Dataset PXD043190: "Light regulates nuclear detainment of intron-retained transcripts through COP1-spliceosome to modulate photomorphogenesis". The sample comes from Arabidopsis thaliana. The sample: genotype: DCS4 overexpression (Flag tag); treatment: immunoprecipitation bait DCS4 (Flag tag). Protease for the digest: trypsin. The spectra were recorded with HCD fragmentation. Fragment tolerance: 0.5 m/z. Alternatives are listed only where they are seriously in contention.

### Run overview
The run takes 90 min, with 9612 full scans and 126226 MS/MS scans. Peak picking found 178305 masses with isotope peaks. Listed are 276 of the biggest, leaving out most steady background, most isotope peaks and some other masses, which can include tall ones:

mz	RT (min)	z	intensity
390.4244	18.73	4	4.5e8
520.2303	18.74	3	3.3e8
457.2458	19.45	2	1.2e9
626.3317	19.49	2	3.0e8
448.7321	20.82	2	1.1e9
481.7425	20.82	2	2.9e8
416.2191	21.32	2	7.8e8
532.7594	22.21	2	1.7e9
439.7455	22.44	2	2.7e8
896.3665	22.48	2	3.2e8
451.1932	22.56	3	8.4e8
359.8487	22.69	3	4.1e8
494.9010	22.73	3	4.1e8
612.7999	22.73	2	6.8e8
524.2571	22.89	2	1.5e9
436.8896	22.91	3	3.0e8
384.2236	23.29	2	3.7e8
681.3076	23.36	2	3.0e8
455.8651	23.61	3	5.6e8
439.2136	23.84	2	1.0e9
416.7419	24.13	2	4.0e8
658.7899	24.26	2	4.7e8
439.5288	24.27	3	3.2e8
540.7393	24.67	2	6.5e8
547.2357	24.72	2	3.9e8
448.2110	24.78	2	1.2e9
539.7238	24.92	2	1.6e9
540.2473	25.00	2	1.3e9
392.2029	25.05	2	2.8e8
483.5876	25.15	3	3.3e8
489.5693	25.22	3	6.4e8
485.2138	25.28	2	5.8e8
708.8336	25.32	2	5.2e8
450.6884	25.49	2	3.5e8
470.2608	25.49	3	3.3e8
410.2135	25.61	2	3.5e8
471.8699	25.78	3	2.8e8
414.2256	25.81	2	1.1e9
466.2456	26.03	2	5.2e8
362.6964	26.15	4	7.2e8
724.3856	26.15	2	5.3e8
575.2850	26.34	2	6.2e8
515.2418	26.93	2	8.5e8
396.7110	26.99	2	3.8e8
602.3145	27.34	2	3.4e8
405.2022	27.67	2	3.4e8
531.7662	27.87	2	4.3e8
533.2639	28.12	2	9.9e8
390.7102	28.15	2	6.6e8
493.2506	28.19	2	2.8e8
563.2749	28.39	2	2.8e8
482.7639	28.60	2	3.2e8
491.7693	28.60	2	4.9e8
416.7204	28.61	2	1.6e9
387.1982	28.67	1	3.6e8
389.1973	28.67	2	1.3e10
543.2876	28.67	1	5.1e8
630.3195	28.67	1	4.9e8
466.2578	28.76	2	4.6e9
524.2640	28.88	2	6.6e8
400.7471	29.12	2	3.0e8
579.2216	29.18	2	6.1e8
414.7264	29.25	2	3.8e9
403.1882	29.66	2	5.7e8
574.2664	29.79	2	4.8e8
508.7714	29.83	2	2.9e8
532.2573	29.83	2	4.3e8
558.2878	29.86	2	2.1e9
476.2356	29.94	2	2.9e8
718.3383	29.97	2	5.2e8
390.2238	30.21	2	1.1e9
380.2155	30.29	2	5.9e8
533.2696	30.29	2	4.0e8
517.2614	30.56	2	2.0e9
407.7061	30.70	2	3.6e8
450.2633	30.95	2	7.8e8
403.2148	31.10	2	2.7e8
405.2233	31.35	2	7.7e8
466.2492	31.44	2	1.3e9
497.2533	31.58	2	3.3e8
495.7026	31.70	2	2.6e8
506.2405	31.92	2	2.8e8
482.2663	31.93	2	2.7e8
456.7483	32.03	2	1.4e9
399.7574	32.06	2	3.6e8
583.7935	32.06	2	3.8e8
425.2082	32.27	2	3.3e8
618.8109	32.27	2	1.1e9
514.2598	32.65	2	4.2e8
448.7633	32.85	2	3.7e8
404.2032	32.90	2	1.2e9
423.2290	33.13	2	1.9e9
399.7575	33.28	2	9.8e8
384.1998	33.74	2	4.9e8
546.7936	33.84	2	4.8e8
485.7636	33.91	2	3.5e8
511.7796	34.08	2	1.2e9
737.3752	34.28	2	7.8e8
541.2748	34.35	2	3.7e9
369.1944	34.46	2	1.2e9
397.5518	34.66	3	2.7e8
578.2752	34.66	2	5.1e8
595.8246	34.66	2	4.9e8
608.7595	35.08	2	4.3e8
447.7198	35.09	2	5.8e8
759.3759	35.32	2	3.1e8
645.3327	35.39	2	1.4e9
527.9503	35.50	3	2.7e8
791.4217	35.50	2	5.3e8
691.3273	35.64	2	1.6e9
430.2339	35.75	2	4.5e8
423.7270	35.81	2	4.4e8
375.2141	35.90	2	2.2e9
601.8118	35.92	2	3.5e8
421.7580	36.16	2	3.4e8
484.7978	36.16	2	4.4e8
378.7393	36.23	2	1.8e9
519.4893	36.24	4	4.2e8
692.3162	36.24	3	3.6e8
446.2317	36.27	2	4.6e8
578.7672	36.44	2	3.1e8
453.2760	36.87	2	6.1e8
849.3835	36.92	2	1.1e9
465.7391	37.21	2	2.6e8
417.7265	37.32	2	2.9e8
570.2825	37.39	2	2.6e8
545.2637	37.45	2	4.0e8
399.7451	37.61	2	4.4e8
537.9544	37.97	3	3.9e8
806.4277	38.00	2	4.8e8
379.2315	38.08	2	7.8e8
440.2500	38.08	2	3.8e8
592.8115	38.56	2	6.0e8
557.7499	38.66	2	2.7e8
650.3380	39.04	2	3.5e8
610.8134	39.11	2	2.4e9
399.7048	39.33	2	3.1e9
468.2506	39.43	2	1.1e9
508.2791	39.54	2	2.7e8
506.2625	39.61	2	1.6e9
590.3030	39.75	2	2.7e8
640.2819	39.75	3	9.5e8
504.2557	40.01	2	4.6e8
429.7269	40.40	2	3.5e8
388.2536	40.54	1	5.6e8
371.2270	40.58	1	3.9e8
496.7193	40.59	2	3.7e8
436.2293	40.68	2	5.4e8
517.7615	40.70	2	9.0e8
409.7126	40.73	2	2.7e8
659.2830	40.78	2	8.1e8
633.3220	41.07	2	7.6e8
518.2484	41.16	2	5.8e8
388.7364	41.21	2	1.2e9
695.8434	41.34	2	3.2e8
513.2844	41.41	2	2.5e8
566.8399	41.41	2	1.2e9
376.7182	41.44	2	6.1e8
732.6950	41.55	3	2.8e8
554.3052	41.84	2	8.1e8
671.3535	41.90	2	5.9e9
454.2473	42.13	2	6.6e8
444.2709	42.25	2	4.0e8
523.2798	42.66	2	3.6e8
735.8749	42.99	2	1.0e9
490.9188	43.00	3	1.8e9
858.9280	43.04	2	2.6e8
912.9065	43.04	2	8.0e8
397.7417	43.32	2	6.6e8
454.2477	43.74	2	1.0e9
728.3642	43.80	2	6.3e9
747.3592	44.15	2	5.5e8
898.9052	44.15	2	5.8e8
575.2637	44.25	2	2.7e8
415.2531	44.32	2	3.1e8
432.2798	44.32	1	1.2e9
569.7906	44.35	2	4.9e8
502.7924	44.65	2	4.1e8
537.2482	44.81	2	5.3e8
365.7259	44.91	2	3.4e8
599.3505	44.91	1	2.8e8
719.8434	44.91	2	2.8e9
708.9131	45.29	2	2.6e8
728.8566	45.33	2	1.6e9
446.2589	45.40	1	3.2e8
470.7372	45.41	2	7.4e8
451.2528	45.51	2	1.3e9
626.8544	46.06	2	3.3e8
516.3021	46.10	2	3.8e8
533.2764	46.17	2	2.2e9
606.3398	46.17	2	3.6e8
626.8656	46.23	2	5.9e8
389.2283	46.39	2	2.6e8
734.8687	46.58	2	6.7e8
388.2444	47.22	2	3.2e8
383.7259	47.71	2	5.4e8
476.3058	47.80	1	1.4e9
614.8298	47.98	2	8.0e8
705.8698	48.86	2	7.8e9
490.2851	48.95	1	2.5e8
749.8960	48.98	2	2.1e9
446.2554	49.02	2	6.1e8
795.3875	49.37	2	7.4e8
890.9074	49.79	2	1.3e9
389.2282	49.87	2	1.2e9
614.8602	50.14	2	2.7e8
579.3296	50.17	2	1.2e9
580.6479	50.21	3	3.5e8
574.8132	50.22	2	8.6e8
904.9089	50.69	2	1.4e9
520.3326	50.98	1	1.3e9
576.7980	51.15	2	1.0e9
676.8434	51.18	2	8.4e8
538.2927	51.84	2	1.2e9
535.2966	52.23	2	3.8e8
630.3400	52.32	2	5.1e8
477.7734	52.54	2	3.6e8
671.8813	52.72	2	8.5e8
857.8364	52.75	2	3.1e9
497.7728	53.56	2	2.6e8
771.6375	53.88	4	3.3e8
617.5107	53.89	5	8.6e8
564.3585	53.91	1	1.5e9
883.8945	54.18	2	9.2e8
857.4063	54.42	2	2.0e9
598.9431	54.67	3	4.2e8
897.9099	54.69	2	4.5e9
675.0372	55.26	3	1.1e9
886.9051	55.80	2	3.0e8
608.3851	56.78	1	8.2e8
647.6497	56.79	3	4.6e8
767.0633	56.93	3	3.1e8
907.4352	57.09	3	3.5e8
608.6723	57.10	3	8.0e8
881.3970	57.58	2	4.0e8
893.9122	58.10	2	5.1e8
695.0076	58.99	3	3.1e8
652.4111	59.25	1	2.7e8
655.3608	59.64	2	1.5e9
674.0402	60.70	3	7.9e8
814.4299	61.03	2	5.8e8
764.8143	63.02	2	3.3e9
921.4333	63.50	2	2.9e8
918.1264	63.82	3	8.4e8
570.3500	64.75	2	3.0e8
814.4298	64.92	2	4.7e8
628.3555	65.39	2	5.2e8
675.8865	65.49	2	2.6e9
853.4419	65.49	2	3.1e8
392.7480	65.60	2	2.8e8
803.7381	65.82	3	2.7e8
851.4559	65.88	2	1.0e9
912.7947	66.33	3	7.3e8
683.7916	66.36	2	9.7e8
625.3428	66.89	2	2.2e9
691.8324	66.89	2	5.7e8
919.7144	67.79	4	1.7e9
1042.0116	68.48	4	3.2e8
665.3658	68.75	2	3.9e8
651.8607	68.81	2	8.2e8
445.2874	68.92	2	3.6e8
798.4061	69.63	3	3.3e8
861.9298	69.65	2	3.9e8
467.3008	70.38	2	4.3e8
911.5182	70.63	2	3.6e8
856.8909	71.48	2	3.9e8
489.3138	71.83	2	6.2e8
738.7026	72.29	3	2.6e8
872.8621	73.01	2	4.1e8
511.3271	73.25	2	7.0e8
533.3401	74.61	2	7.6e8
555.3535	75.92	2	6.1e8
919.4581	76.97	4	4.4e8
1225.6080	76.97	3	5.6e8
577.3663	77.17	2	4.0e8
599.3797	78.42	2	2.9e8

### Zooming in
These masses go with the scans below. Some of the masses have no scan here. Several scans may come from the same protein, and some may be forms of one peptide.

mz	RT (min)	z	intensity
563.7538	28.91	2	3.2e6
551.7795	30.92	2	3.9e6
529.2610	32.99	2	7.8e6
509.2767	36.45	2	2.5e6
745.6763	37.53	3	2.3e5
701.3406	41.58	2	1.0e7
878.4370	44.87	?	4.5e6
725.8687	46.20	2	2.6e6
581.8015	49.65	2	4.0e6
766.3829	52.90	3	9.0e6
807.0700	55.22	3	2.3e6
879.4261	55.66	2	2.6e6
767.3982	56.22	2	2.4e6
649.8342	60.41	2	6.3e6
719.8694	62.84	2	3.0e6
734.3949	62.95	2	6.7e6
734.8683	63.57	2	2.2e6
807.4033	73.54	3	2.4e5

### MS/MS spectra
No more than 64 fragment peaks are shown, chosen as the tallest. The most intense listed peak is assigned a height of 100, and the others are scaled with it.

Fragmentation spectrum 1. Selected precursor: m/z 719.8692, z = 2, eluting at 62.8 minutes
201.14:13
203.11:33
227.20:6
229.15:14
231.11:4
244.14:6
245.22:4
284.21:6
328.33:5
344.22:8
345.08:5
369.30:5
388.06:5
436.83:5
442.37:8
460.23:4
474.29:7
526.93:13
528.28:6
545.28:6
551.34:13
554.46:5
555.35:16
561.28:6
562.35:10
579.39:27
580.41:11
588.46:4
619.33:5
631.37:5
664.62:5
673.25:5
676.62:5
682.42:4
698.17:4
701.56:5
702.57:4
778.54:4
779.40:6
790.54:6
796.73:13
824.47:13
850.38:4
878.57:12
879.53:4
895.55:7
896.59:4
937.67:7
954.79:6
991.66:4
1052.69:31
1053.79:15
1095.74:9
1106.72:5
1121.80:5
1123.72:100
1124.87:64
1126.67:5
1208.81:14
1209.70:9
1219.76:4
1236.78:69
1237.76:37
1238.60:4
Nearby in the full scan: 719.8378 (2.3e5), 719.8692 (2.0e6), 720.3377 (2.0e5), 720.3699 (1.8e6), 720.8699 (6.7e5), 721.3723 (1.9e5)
Possible peptides:
1. DLVNHPNFDAIIA (prob. 99%)
From: TSA1-like protein (NAI2, Q9LSB4)
Interpreted peaks: a2 (201.14) | y2 (203.11) | b2 (229.15) | b3 (328.33) | y4-H2O (369.30) | b4 (442.37) | b9^2+ (526.93) | a5 (551.34) | b5-H2O (561.28) | b5-NH3 (562.35) | b5 (579.39) | b5 13C (580.41) | y6-H2O (631.37) | b6 (676.62) | b7 (790.54) | b8 (937.67) | b9 (1052.69) | b9 13C (1053.79) | a10 (1095.74) | b10-NH3 (1106.72) | b10 (1123.72) | b10 13C (1124.87) | a11 (1208.81) | b11-NH3 (1219.76) | b11 (1236.78) | b11 13C (1237.76)

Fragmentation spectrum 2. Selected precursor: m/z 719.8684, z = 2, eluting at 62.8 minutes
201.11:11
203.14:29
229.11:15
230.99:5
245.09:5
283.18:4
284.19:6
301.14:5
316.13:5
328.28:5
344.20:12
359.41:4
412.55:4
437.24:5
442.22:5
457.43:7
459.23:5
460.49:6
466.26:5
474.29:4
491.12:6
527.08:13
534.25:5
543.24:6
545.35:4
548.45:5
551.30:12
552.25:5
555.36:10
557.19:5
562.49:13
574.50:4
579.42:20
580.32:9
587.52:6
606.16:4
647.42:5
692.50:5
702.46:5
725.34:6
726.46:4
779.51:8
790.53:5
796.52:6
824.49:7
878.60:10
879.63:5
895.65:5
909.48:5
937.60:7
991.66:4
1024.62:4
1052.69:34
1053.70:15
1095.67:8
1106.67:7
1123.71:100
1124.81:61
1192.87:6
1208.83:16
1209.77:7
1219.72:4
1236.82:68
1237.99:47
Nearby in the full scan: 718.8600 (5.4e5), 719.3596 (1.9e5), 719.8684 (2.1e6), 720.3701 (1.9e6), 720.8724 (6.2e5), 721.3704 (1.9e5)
The same precursor as scan 1 and at about the same time. Shared peaks include that scan's b5, b7, b8, b9, b9^2+, b10, b11 and y2.
Possible peptides:
1. DLVNHPNFDAIIA (prob. 99%)
From: TSA1-like protein (NAI2, Q9LSB4)
Interpreted peaks: a2 (201.11) | y2 (203.14) | b2 (229.11) | b3 (328.28) | b4 (442.22) | b9^2+ (527.08) | a5 (551.30) | b5-NH3 (562.49) | b5 (579.42) | b5 13C (580.32) | b7 (790.53) | b8 (937.60) | a9 (1024.62) | b9 (1052.69) | b9 13C (1053.70) | a10 (1095.67) | b10-NH3 (1106.67) | b10 (1123.71) | b10 13C (1124.81) | y11-H2O (1192.87) | a11 (1208.83) | b11-NH3 (1219.72) | b11 (1236.82) | b11 13C (1237.99)

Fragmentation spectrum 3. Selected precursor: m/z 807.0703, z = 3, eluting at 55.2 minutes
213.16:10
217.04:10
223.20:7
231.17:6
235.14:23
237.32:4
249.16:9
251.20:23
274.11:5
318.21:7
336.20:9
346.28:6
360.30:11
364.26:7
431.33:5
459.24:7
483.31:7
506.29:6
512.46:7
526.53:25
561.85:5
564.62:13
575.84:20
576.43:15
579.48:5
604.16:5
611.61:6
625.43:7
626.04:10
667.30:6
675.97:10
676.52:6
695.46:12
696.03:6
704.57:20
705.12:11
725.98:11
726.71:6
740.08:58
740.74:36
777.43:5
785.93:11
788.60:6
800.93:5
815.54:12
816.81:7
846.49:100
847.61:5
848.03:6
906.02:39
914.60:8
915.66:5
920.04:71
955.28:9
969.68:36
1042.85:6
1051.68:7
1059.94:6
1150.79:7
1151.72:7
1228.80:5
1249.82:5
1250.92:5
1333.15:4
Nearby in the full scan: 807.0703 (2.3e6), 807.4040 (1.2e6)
Possible peptides:
1. HLIAAGHDVHVVTGAPDFVFTSE (prob. 99%)
From: L-arabinokinase (ARA1, O23461)
Interpreted peaks: y2-H2O (217.04) | a2 (223.20) | y2 (235.14) | b2 (251.20) | y3-H2O (318.21) | y3 (336.20) | b3-H2O (346.28) | b3 (364.26) | y4 (483.31) | b5 (506.29) | b10^2+ (526.53) | b17^3+ (564.62) | b11^2+ (575.84) | b12^2+ (625.43) | b13^2+ (675.97) | b14-H2O^2+ or b20^3+ (695.46) | b14^2+ (704.57) | b15^2+ (740.08) | b16^2+ (788.60) | b8 (815.54) | b9 (914.60) | b9 13C (915.66) | b20^2+ (1042.85) | b10 (1051.68) | b11 (1150.79) | b12 (1249.82) | b12 13C (1250.92)

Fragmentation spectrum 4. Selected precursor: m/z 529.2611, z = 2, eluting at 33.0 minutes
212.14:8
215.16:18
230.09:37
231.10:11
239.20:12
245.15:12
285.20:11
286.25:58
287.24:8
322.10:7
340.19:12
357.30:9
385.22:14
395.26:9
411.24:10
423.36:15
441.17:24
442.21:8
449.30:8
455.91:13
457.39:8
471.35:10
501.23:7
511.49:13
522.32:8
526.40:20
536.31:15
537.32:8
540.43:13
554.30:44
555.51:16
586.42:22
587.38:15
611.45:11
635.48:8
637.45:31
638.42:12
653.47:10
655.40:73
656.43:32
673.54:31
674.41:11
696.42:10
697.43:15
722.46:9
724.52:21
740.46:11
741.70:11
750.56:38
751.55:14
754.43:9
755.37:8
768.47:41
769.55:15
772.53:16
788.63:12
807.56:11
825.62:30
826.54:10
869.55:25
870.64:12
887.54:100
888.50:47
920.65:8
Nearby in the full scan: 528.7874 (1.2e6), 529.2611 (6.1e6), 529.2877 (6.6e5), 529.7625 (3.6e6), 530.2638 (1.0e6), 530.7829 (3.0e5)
Possible peptides:
1. AVDVSDHTIT (prob. 99%)
From: Acetolactate synthase small subunit 1, chloroplastic (AHASS1, Q93YZ7)
Interpreted peaks: b3 (286.25) | a4 (357.30) | b4 (385.22) | y4 (471.35) | y5 (586.42) | y6 (673.54) | y6 13C (674.41) | b7 (724.52) | y7 (772.53) | b8-H2O (807.56) | b8 (825.62) | b8 13C (826.54) | y8-H2O (869.55) | y8-H2O 13C (870.64) | y8 (887.54) | y8 13C (888.50) | b9-H2O (920.65)

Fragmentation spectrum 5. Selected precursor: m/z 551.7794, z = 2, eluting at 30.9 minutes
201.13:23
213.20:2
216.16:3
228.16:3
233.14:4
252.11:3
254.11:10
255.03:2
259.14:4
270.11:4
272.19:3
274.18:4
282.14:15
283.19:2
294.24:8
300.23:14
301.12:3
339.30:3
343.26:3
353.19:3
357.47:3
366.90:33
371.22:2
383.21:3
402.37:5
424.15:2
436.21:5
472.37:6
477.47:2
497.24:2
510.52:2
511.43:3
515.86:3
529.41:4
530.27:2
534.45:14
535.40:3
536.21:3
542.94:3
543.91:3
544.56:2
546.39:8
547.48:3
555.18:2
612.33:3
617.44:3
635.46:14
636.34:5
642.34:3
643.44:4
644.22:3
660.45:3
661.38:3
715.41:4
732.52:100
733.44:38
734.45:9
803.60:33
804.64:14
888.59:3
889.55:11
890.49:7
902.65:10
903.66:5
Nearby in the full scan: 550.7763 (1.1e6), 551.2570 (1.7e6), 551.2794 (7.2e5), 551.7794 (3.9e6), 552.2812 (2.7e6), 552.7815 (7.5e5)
Possible peptides:
1. EAVAPYERPA (prob. 99%)
From: Monodehydroascorbate reductase 1, peroxisomal (MDAR1, Q9LFA3)
Interpreted peaks: b2 (201.13) | a3 (272.19) | b3-H2O (282.14) | b3 (300.23) | y6^2+ (366.90) | b4 (371.22) | y4 (472.37) | y5-H2O (617.44) | y5 (635.46) | y5 13C (636.34) | y6 (732.52) | y6 13C (733.44) | y7 (803.60) | y7 13C (804.64) | a8 (888.59) | y8 (902.65) | y8 13C (903.66)

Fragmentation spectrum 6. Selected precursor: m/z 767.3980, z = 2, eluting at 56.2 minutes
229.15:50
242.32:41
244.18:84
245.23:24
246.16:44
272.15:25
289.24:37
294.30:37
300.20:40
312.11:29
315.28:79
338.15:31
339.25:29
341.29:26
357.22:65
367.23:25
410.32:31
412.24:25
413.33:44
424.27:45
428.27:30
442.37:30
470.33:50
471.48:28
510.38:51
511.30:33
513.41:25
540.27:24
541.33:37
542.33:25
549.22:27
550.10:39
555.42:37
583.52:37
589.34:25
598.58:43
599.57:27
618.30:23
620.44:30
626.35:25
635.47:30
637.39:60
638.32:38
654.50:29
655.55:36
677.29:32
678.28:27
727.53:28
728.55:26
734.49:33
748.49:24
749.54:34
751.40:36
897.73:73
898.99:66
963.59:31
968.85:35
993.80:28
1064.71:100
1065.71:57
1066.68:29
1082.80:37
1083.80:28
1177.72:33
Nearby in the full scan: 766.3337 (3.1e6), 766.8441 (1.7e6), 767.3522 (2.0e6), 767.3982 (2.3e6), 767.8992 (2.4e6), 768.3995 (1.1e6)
Possible peptides:
1. SSGGYNAGLEGLLKPA (prob. 99%)
From: TSA1-like protein (NAI2, Q9LSB4)
Interpreted peaks: b4 (289.24) | y3 (315.28) | y4-H2O (410.32) | y4 (428.27) | y5 (541.33) | b6-NH3 (549.22) | y6 (598.58) | b7-NH3 (620.44) | b7 (637.39) | y7 (727.53) | y9 (897.73) | y10 (968.85) | y11 (1082.80) | y11 13C (1083.80)

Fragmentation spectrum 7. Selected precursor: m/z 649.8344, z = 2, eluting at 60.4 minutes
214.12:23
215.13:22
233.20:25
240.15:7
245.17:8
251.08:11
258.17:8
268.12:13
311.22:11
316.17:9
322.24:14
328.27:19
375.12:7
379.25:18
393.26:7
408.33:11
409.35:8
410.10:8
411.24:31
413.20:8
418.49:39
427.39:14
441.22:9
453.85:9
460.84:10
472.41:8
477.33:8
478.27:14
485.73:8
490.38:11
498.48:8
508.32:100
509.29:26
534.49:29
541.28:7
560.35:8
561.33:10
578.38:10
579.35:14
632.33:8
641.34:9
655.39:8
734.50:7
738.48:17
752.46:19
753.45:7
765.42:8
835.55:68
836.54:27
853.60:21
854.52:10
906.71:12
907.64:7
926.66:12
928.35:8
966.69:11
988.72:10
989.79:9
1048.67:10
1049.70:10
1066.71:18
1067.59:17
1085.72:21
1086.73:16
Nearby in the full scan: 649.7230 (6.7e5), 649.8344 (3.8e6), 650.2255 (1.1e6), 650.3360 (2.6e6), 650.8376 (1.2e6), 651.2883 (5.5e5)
Possible peptides:
1. AAAPPPTDPFTLT (prob. 65%)
From: Coatomer subunit delta (At5g05010, Q93Y22), if the peptide is right
Interpreted peaks: b3 (214.12) | y2 (233.20) | b4 (311.22) | b5 (408.33) | y5-H2O (560.35) | y5 (578.38) | y9 (988.72) | b11-H2O (1048.67) | b11 (1066.71) | y10 (1085.72) | y10 13C (1086.73)

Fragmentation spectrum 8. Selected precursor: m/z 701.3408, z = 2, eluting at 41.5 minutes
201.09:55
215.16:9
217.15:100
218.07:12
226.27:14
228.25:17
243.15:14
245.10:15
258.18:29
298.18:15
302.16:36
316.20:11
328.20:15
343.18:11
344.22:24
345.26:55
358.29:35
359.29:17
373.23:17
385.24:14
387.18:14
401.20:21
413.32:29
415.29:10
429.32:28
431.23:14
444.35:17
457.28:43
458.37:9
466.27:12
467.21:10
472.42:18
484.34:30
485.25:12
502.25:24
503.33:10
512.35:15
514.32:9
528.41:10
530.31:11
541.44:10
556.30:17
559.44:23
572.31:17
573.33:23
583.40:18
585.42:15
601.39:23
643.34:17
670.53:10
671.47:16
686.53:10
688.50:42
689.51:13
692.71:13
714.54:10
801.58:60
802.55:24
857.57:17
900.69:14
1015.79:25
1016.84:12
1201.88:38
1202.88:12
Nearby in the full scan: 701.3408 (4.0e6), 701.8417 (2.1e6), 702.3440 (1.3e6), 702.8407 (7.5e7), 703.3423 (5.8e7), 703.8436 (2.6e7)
Possible peptides:
1. AEGEDVIEDVKPT (prob. 99%)
From: Coatomer subunit delta (At5g05010, Q93Y22)
Interpreted peaks: b2 (201.09) | y2 (217.15) | b3 (258.18) | y3 (345.26) | b4 (387.18) | y4 (444.35) | b5-H2O (484.34) | b5-H2O 13C (485.25) | b5 (502.25) | b5 13C (503.33) | y5-H2O (541.44) | y5 (559.44) | b6-H2O (583.40) | b6 (601.39) | y6-NH3 (671.47) | y6 (688.50) | y6 13C (689.51) | p-H2O^2+ (692.71) | b7 (714.54) | y7 (801.58) | y7 13C (802.55) | y8 (900.69) | y9 (1015.79) | y9 13C (1016.84) | y11 (1201.88) | y11 13C (1202.88)

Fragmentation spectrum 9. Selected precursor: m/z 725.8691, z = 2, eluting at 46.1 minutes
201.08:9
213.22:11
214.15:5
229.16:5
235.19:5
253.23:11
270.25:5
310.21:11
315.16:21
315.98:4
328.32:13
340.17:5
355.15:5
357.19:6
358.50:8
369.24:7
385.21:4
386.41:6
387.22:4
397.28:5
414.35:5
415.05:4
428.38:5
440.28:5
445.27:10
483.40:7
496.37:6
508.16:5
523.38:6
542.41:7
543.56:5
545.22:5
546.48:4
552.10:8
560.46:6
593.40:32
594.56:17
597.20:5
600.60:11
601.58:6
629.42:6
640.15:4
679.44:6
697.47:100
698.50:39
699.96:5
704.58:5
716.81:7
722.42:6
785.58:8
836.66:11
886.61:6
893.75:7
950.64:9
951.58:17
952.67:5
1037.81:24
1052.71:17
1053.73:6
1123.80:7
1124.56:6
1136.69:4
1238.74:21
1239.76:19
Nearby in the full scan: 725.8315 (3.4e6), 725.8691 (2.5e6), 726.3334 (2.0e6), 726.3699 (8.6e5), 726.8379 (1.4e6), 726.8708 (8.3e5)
Possible peptides:
1. SLNVSGPVPPYSPH (prob. 99%)
From: Chlorophyllide a oxygenase, chloroplastic (CAO, Q9MBA1)
Interpreted peaks: b2 (201.08) | y2-H2O (235.19) | y2 (253.23) | b3 (315.16) | y3 (340.17) | a4 (386.41) | b4-NH3 (397.28) | b4 (414.35) | b5-H2O (483.40) | y5 (600.60) | y6-H2O (679.44) | y6 (697.47) | y6 13C (698.50) | y8 (893.75) | y9 (950.64) | y10 (1037.81) | y11 (1136.69)

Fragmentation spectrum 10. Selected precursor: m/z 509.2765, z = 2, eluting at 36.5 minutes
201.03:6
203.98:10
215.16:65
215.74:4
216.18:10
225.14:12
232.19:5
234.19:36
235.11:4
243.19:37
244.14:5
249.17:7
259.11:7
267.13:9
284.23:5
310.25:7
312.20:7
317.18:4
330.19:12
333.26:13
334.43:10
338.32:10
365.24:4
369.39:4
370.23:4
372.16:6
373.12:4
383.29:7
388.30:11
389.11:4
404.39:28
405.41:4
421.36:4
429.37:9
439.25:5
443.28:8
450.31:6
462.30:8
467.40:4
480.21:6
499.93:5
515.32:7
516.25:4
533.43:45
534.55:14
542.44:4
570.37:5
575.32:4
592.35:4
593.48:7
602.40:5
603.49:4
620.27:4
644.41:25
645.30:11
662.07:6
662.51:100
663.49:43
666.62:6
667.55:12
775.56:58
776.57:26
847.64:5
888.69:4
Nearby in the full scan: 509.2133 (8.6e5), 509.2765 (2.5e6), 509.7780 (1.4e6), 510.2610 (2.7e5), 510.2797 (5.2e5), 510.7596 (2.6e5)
Possible peptides:
1. ELIEEAVSK (prob. 99%)
From: Probable protein phosphatase 2C 20 (PPC3-1.2, Q9SIU8)
Interpreted peaks: a2 (215.16) | b2-H2O (225.14) | y2 (234.19) | b2 (243.19) | y5^2+ (267.13) | y3 (333.26) | b3-H2O (338.32) | y7^2+ (388.30) | y4 (404.39) | y4 13C (405.41) | b4-H2O (467.40) | y5-H2O (515.32) | y5 (533.43) | y5 13C (534.55) | y6-H2O (644.41) | y6-H2O 13C (645.30) | y6 (662.51) | y6 13C (663.49) | b6-H2O (667.55) | y7 (775.56) | y7 13C (776.57) | y8 (888.69)

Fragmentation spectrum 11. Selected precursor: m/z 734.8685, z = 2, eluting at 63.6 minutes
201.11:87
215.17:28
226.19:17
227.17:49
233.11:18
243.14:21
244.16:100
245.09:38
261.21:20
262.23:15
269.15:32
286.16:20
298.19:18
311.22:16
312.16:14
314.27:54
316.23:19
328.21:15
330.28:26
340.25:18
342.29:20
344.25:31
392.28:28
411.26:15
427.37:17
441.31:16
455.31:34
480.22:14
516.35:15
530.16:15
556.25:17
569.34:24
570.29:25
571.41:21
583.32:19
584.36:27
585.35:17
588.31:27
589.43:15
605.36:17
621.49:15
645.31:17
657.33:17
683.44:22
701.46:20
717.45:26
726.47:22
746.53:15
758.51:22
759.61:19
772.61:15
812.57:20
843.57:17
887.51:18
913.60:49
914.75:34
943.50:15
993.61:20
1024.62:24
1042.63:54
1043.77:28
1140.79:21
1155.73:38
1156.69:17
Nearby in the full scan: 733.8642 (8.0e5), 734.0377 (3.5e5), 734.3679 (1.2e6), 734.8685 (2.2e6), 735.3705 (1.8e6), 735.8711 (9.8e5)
Possible peptides:
1. AEILETEVEWLH (prob. 99%)
From: L-arabinokinase (ARA1, O23461)
Interpreted peaks: b2 (201.11) | y2 (269.15) | a3 (286.16) | b3 (314.27) | b4 (427.37) | y3 (455.31) | b5 (556.25) | y4 (584.36) | b6 (657.33) | y5 (683.44) | y6 (812.57) | y7 (913.60) | y7 13C (914.75) | y8 (1042.63) | y8 13C (1043.77) | y9 (1155.73) | y9 13C (1156.69)

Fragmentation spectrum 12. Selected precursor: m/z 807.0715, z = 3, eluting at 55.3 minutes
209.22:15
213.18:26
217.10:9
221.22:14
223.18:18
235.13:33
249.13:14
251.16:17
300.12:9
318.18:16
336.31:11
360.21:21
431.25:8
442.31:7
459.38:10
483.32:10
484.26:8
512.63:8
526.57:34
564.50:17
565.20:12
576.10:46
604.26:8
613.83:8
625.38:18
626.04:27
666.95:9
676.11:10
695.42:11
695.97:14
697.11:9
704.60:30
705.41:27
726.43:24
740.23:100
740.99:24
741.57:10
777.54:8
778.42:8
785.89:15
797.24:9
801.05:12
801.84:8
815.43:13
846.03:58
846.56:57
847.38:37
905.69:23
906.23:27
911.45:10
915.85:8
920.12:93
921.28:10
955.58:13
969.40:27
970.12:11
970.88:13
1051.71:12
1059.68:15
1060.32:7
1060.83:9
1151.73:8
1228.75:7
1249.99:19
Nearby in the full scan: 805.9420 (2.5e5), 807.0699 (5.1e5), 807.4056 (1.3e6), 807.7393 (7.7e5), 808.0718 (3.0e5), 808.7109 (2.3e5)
Same precursor as scan 3 and at about the same time. Recurring here: scan 3's b10^2+, b11^2+, b12^2+, b13^2+, b14^2+, b15^2+, y2 and y4.
Possible peptides:
1. HLIAAGHDVHVVTGAPDFVFTSE (prob. 99%)
From: L-arabinokinase (ARA1, O23461)
Interpreted peaks: y2-H2O (217.10) | a2 (223.18) | y2 (235.13) | b2 (251.16) | y3-H2O (318.18) | y3 or a3 (336.31) | y4 (483.32) | b10^2+ (526.57) | b11^2+ (576.10) | b12^2+ (625.38) | b13-H2O^2+ (666.95) | b13^2+ (676.11) | b14-H2O^2+ or b20^3+ (695.42) | b14^2+ (704.60) | b15^2+ (740.23) | b8 (815.43) | b17^2+ (846.03) | b19^2+ (969.40) | b10 (1051.71)

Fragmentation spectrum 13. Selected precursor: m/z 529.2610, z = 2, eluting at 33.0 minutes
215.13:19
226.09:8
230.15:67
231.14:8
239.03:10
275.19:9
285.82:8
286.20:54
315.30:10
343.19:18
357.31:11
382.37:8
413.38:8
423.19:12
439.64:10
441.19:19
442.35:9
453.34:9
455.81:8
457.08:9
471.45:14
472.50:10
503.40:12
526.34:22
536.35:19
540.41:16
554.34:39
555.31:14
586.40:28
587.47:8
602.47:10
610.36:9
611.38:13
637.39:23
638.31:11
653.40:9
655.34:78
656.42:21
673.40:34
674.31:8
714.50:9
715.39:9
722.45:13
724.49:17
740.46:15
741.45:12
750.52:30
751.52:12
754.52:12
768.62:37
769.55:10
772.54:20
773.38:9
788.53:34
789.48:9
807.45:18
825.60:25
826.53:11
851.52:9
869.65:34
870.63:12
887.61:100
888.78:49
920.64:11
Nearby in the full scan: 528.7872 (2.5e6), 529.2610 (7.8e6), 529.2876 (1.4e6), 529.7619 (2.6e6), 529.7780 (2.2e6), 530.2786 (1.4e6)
The same precursor as scan 4 and at about the same time. Shared peaks include scan 4's b3, b7, b8, y4, y5, y6, y7 and y8.
Possible peptides:
1. AVDVSDHTIT (prob. 99%)
From: Acetolactate synthase small subunit 1, chloroplastic (AHASS1, Q93YZ7)
Interpreted peaks: b3 (286.20) | a4 (357.31) | b8^2+ (413.38) | y4-H2O (453.34) | y4 (471.45) | y5 (586.40) | y6 (673.40) | y6 13C (674.31) | b7 (724.49) | y7-H2O (754.52) | y7 (772.54) | y7 13C (773.38) | b8-H2O (807.45) | b8 (825.60) | b8 13C (826.53) | y8 (887.61) | y8 13C (888.78) | b9-H2O (920.64)

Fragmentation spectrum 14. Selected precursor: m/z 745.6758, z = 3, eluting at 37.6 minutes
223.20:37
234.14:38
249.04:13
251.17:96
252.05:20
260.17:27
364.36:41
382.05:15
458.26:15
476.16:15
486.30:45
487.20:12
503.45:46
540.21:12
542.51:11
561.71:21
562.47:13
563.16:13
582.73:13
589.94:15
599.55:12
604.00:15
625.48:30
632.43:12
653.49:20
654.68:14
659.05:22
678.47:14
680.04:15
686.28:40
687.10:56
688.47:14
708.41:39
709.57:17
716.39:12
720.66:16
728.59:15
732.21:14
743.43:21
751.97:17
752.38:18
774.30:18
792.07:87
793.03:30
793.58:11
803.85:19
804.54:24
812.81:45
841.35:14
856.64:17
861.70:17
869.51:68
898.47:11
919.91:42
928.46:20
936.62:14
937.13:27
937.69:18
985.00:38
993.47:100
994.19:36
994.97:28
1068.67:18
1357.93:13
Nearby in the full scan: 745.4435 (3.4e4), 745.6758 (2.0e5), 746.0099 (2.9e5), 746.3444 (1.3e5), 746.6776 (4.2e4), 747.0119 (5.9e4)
Possible peptides:
1. IHLSSDPDIRDENIDHETE (prob. 70%)
From: Probable protein phosphatase 2C 20 (PPC3-1.2, Q9SIU8), if the peptide is right
Interpreted peaks: a2 (223.20) | y2 (249.04) | b2 (251.17) | b3 (364.36) | b11^2+ or a6 (625.48) | b6 (653.49) | y11^2+ (686.28) | y18^3+ (708.41) | y6 or y12^2+ (743.43) | y13^2+ (792.07) | b14^2+ (803.85) | y16^2+ (936.62) | b17^2+ (994.19)

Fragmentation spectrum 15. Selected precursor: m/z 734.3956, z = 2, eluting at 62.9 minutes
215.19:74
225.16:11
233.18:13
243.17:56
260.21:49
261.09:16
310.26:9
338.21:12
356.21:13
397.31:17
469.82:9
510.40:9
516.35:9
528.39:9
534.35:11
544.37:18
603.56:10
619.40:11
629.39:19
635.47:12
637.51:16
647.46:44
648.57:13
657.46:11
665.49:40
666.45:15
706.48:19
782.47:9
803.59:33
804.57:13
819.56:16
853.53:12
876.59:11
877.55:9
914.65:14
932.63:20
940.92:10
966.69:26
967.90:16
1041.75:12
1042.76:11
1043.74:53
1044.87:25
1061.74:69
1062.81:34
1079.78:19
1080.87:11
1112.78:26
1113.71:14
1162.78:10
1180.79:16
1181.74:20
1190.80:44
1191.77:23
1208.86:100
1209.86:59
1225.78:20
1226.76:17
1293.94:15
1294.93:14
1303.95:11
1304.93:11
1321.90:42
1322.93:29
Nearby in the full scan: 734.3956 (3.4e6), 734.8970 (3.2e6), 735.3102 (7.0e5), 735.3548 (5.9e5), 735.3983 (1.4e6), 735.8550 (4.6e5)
Possible peptides:
1. ELLATHPGLEFLQ (prob. 99%)
From: Serine/threonine protein phosphatase 2A regulatory subunit B''beta (B''BETA, Q5QIT3) (or a close relative)
Interpreted peaks: a2 (215.19) | b2-H2O (225.16) | b2 (243.17) | y2 (260.21) | b3-H2O (338.21) | b3 (356.21) | b5-H2O (510.40) | b5 (528.39) | b6-H2O (647.46) | b6-H2O 13C (648.57) | b6 (665.49) | b6 13C (666.45) | y6 (706.48) | y7 (803.59) | y7 13C (804.57) | b8 (819.56) | b9-H2O (914.65) | b9 (932.63) | y9 (1041.75) | b10-H2O (1043.74) | b10-H2O 13C (1044.87) | b10 (1061.74) | b10 13C (1062.81) | y10 (1112.78) | y10 13C (1113.71) | b11-H2O (1190.80) | b11-H2O 13C (1191.77) | b11 (1208.86) | b11 13C (1209.86) | y11 (1225.78) | y11 13C (1226.76) | b12-H2O (1303.95) | b12 (1321.90) | b12 13C (1322.93)

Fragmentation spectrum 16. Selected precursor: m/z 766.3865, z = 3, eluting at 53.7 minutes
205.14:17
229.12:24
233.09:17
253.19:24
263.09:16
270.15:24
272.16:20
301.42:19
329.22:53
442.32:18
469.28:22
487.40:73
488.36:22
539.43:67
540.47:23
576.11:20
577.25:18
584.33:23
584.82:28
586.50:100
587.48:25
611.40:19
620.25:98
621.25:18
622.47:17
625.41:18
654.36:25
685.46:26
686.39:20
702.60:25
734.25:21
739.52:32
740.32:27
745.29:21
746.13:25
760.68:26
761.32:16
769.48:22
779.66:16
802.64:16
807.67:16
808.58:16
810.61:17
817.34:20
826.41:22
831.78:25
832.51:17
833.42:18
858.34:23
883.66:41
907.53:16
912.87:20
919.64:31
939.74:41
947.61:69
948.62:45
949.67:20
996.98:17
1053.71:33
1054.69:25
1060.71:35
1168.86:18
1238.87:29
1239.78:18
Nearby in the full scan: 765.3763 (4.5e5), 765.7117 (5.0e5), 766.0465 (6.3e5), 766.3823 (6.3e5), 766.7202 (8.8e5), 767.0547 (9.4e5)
Possible peptides: no confident match

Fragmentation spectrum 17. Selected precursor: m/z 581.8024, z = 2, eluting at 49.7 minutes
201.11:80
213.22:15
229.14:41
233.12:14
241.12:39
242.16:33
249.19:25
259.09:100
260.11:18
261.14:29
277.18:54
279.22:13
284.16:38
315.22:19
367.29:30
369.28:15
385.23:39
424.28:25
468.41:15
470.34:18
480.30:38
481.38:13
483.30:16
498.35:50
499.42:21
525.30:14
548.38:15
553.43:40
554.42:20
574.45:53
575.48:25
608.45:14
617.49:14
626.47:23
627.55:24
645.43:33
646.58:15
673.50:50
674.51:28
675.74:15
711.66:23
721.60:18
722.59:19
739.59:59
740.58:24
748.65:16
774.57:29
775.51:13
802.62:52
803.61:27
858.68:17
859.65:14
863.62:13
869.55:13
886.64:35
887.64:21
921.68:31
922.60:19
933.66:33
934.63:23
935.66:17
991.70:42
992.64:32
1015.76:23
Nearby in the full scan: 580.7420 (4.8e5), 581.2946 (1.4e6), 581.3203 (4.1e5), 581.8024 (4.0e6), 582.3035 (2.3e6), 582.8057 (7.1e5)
Possible peptides:
1. KLPGETIFEE (prob. 99%)
From: Adenine phosphoribosyltransferase 3 (APT3, Q9SUW2)
Interpreted peaks: y2 (277.18) | y3 (424.28) | b5 (525.30) | b6-H2O (608.45) | b6 (626.47) | b7-H2O (721.60) | b7-NH3 (722.59) | b7 (739.59) | b7 13C (740.58) | b8-NH3 (869.55) | b8 (886.64) | b8 13C (887.64) | y8 (921.68) | y8 13C (922.60) | b9 (1015.76)

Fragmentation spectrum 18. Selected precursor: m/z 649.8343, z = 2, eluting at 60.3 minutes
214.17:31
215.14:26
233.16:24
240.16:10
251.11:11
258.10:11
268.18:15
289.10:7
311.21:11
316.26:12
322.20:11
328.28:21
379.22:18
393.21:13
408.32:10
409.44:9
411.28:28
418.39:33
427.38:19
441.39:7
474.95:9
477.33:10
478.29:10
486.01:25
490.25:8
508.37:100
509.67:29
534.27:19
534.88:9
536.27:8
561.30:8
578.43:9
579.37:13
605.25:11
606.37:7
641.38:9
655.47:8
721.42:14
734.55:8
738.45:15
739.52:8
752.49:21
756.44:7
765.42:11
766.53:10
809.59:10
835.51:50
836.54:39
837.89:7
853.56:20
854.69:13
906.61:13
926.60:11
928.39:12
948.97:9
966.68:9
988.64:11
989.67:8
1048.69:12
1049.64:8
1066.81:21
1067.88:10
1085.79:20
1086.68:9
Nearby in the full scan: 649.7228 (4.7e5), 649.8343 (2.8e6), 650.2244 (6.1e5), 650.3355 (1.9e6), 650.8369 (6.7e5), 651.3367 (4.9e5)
Possible peptides:
1. AAAPPPTDPFTLT (prob. 99%)
From: Coatomer subunit delta (At5g05010, Q93Y22)
Interpreted peaks: b3 (214.17) | y2 (233.16) | b4 (311.21) | y3-H2O (316.26) | b5 (408.32) | a6 (477.33) | y5-NH3 (561.30) | y5 (578.43) | b7 (606.37) | b8 (721.42) | y9 (988.64) | y9 13C (989.67)

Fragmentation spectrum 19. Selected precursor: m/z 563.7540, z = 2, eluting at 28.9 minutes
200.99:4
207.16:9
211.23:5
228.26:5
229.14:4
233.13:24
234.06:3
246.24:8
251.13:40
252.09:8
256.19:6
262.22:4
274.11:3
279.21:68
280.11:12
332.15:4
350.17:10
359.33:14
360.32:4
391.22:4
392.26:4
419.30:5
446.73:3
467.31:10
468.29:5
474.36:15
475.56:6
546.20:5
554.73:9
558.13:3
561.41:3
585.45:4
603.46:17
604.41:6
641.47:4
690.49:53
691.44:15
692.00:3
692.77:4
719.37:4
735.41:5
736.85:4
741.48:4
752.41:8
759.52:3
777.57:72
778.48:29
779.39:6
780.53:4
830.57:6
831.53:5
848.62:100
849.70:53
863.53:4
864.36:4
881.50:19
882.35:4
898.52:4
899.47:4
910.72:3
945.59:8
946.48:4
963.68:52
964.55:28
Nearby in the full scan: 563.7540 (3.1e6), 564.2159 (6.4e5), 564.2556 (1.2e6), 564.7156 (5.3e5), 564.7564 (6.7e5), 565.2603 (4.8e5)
Possible peptides:
1. YDASSEDIAR (prob. 99%)
From: Dihydrolipoyl dehydrogenase 1, mitochondrial (LPD1, Q9M5K3) (or a close relative)
Interpreted peaks: y2-H2O (228.26) | y2 (246.24) | a2 (251.13) | b2 (279.21) | b3 (350.17) | y3 (359.33) | y3 13C (360.32) | b4-H2O (419.30) | y4 (474.36) | p-H2O^2+ (554.73) | y5-H2O (585.45) | y5 (603.46) | y5 13C (604.41) | y6 (690.49) | y6 13C (691.44) | y7-H2O (759.52) | y7 (777.57) | y7 13C (778.48) | y8-H2O (830.57) | y8 (848.62) | y8 13C (849.70) | b8-H2O (863.53) | b8 (881.50) | b8 13C (882.35) | y9-H2O (945.59) | y9 (963.68) | y9 13C (964.55)

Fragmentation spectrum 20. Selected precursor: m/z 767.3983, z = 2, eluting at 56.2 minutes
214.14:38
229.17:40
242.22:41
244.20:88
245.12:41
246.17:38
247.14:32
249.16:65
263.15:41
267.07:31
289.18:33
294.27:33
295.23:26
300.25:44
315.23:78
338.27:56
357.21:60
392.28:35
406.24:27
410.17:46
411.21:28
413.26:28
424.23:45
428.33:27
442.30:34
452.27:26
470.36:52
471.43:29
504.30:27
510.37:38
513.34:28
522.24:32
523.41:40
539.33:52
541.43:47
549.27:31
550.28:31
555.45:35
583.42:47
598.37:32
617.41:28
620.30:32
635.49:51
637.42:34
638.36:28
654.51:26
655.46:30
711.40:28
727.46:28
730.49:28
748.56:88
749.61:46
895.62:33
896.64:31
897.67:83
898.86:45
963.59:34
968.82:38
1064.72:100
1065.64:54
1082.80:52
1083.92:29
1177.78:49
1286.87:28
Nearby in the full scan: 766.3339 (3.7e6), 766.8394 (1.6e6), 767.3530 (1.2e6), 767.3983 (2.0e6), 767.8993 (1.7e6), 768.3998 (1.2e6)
Same precursor as scan 6 and at about the same time. The peaks in common include scan 6's y3, y4, y5, y6, y7, y9, y10 and y11.
Possible peptides:
1. SSGGYNAGLEGLLKPA (prob. 99%)
From: TSA1-like protein (NAI2, Q9LSB4)
Interpreted peaks: b3-H2O (214.14) | b4 (289.18) | y3 (315.23) | y4 (428.33) | b5 (452.27) | y5-H2O (523.41) | y5 (541.43) | b6-NH3 (549.27) | y6 (598.37) | b7-NH3 (620.30) | b7 (637.42) | y7 (727.46) | y9 (897.67) | y9 13C (898.86) | y10 (968.82) | y11 (1082.80) | y11 13C (1083.92)

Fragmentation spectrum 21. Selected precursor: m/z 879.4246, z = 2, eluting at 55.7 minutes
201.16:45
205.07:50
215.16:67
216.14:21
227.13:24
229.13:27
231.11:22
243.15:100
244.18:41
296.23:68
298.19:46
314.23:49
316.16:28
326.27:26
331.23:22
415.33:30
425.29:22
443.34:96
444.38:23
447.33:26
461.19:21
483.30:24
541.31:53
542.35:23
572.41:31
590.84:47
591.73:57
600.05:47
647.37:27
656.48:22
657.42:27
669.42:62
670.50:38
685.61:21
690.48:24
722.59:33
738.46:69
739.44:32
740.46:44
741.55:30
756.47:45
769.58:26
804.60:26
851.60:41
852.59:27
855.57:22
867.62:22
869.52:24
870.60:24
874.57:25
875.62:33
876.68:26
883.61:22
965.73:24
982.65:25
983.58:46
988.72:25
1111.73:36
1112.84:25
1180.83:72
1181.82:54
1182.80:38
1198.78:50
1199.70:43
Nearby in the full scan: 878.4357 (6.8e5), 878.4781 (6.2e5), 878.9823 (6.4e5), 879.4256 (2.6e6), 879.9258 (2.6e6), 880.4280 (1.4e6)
Possible peptides:
1. LTVEPAEGGEQSILEAD (prob. 99%)
From: Dihydrolipoyl dehydrogenase 1, mitochondrial (LPD1, Q9M5K3)
Interpreted peaks: y2 (205.07) | b2 (215.16) | b3-H2O (296.23) | b3 (314.23) | y3-H2O (316.16) | a4 (415.33) | b4-H2O (425.29) | b4 (443.34) | b4 13C (444.38) | y4 (447.33) | y6 (647.37) | b7 (740.46) | b10 (983.58) | b11 (1111.73) | b11 13C (1112.84)

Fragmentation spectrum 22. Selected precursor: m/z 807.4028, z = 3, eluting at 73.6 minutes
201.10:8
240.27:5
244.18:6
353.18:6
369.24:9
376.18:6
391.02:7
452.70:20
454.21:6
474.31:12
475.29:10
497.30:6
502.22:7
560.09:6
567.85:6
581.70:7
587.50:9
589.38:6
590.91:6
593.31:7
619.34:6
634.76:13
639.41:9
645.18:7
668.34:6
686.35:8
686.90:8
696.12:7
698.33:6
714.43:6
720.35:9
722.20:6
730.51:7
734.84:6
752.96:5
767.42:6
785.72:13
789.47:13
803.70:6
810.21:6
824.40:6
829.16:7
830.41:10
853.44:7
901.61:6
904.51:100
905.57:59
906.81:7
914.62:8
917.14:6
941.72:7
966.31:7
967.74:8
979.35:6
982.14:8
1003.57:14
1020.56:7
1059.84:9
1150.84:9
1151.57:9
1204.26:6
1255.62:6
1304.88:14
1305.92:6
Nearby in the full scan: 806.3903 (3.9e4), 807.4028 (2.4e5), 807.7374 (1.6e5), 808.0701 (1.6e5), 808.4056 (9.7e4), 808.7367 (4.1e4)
Possible peptides:
1. LGSEVTVVEFAGDIVPSMDGEIR (prob. 99%)
From: Dihydrolipoyl dehydrogenase 1, mitochondrial (LPD1, Q9M5K3)
Interpreted peaks: b3-H2O (240.27) | b4-H2O (369.24) | y8^2+ (452.70) | y4 (474.31) | b6 (587.50) | y5 (589.38) | y12^2+ (645.18) | b7 (686.35) | y6 (720.35) | b8-H2O (767.42) | b8 (785.72) | y7-H2O (789.47) | y8 (904.51) | y8 13C (905.57) | b9 (914.62) | y9 (1003.57) | b13 (1304.88) | b13 13C (1305.92)

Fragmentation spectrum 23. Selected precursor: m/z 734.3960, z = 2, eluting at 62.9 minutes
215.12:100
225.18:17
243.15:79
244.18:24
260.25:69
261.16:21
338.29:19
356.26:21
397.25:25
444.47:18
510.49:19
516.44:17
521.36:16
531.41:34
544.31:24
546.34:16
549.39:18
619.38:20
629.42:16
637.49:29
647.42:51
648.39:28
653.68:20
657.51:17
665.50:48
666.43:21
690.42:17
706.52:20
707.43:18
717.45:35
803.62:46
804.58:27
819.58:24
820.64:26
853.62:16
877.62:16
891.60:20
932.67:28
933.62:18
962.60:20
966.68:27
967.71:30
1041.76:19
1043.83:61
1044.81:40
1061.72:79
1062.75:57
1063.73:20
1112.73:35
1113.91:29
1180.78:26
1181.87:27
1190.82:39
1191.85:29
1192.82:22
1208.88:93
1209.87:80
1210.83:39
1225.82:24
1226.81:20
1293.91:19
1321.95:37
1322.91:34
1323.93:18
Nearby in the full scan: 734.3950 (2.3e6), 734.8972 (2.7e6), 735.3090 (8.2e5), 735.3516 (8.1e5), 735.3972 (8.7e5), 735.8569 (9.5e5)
Same precursor as scan 15 and at about the same time. Shared peaks include scan 15's b11, b12, y2, y6, y7, y9, y10 and y11.
Possible peptides:
1. ELLATHPGLEFLQ (prob. 99%)
From: Serine/threonine protein phosphatase 2A regulatory subunit B''beta (B''BETA, Q5QIT3) (or a close relative)
Interpreted peaks: b2-H2O (225.18) | b2 (243.15) | y2 (260.25) | b3-H2O (338.29) | b3 (356.26) | b5-H2O (510.49) | y9^2+ (521.36) | b10^2+ (531.41) | a6 (637.49) | b6 (665.50) | b6 13C (666.43) | y6 (706.52) | y7 (803.62) | y7 13C (804.58) | b8 (819.58) | b9 (932.67) | b9 13C (933.62) | y9 (1041.76) | b10 (1061.72) | b10 13C (1062.75) | y10 (1112.73) | y10 13C (1113.91) | a11 (1180.78) | b11 (1208.88) | b11 13C (1209.87) | y11 (1225.82) | y11 13C (1226.81) | b12 (1321.95) | b12 13C (1322.91)

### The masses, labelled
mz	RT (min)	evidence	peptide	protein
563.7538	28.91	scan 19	YDASSEDIAR	LPD1 (or a close relative)
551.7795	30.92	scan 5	EAVAPYERPA	MDAR1
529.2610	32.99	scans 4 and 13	AVDVSDHTIT	AHASS1
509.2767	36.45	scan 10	ELIEEAVSK	PPC3-1.2
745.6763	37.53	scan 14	IHLSSDPDIRDENIDHETE (uncertain)	PPC3-1.2, if the peptide is right
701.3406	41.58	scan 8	AEGEDVIEDVKPT	At5g05010
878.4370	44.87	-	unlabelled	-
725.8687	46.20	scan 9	SLNVSGPVPPYSPH	CAO
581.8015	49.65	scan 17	KLPGETIFEE	APT3
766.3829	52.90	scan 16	unlabelled	-
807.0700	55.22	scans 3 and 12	HLIAAGHDVHVVTGAPDFVFTSE	ARA1
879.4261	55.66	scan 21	LTVEPAEGGEQSILEAD	LPD1
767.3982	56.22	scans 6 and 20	SSGGYNAGLEGLLKPA	NAI2
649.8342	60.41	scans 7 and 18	AAAPPPTDPFTLT	At5g05010
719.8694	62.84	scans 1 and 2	DLVNHPNFDAIIA	NAI2
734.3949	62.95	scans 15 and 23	ELLATHPGLEFLQ	B''BETA (or a close relative)
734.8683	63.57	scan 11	AEILETEVEWLH	ARA1
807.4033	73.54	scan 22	LGSEVTVVEFAGDIVPSMDGEIR	LPD1

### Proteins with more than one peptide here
- Scans 1, 2, 6 and 20: 2 peptides of TSA1-like protein (NAI2, Q9LSB4). These scans cover residues 487-502 and 604-616 of its 772 residues.
- Scans 3, 11 and 12: 2 peptides of L-arabinokinase (ARA1, O23461). These scans cover residues 89-111 and 154-165 of its 1039 residues.
- Scans 8 and 18: 2 peptides of Coatomer subunit delta (At5g05010, Q93Y22). These scans cover residues 259-271 and 276-288 of its 527 residues. Scan 7 may belong here too.
- Scans 19, 21 and 22: 3 peptides of Dihydrolipoyl dehydrogenase 1, mitochondrial (LPD1, Q9M5K3). These scans cover residues 236-258, 290-306 and 472-481 of its 507 residues. 1 of the peptides could also come from a close relative.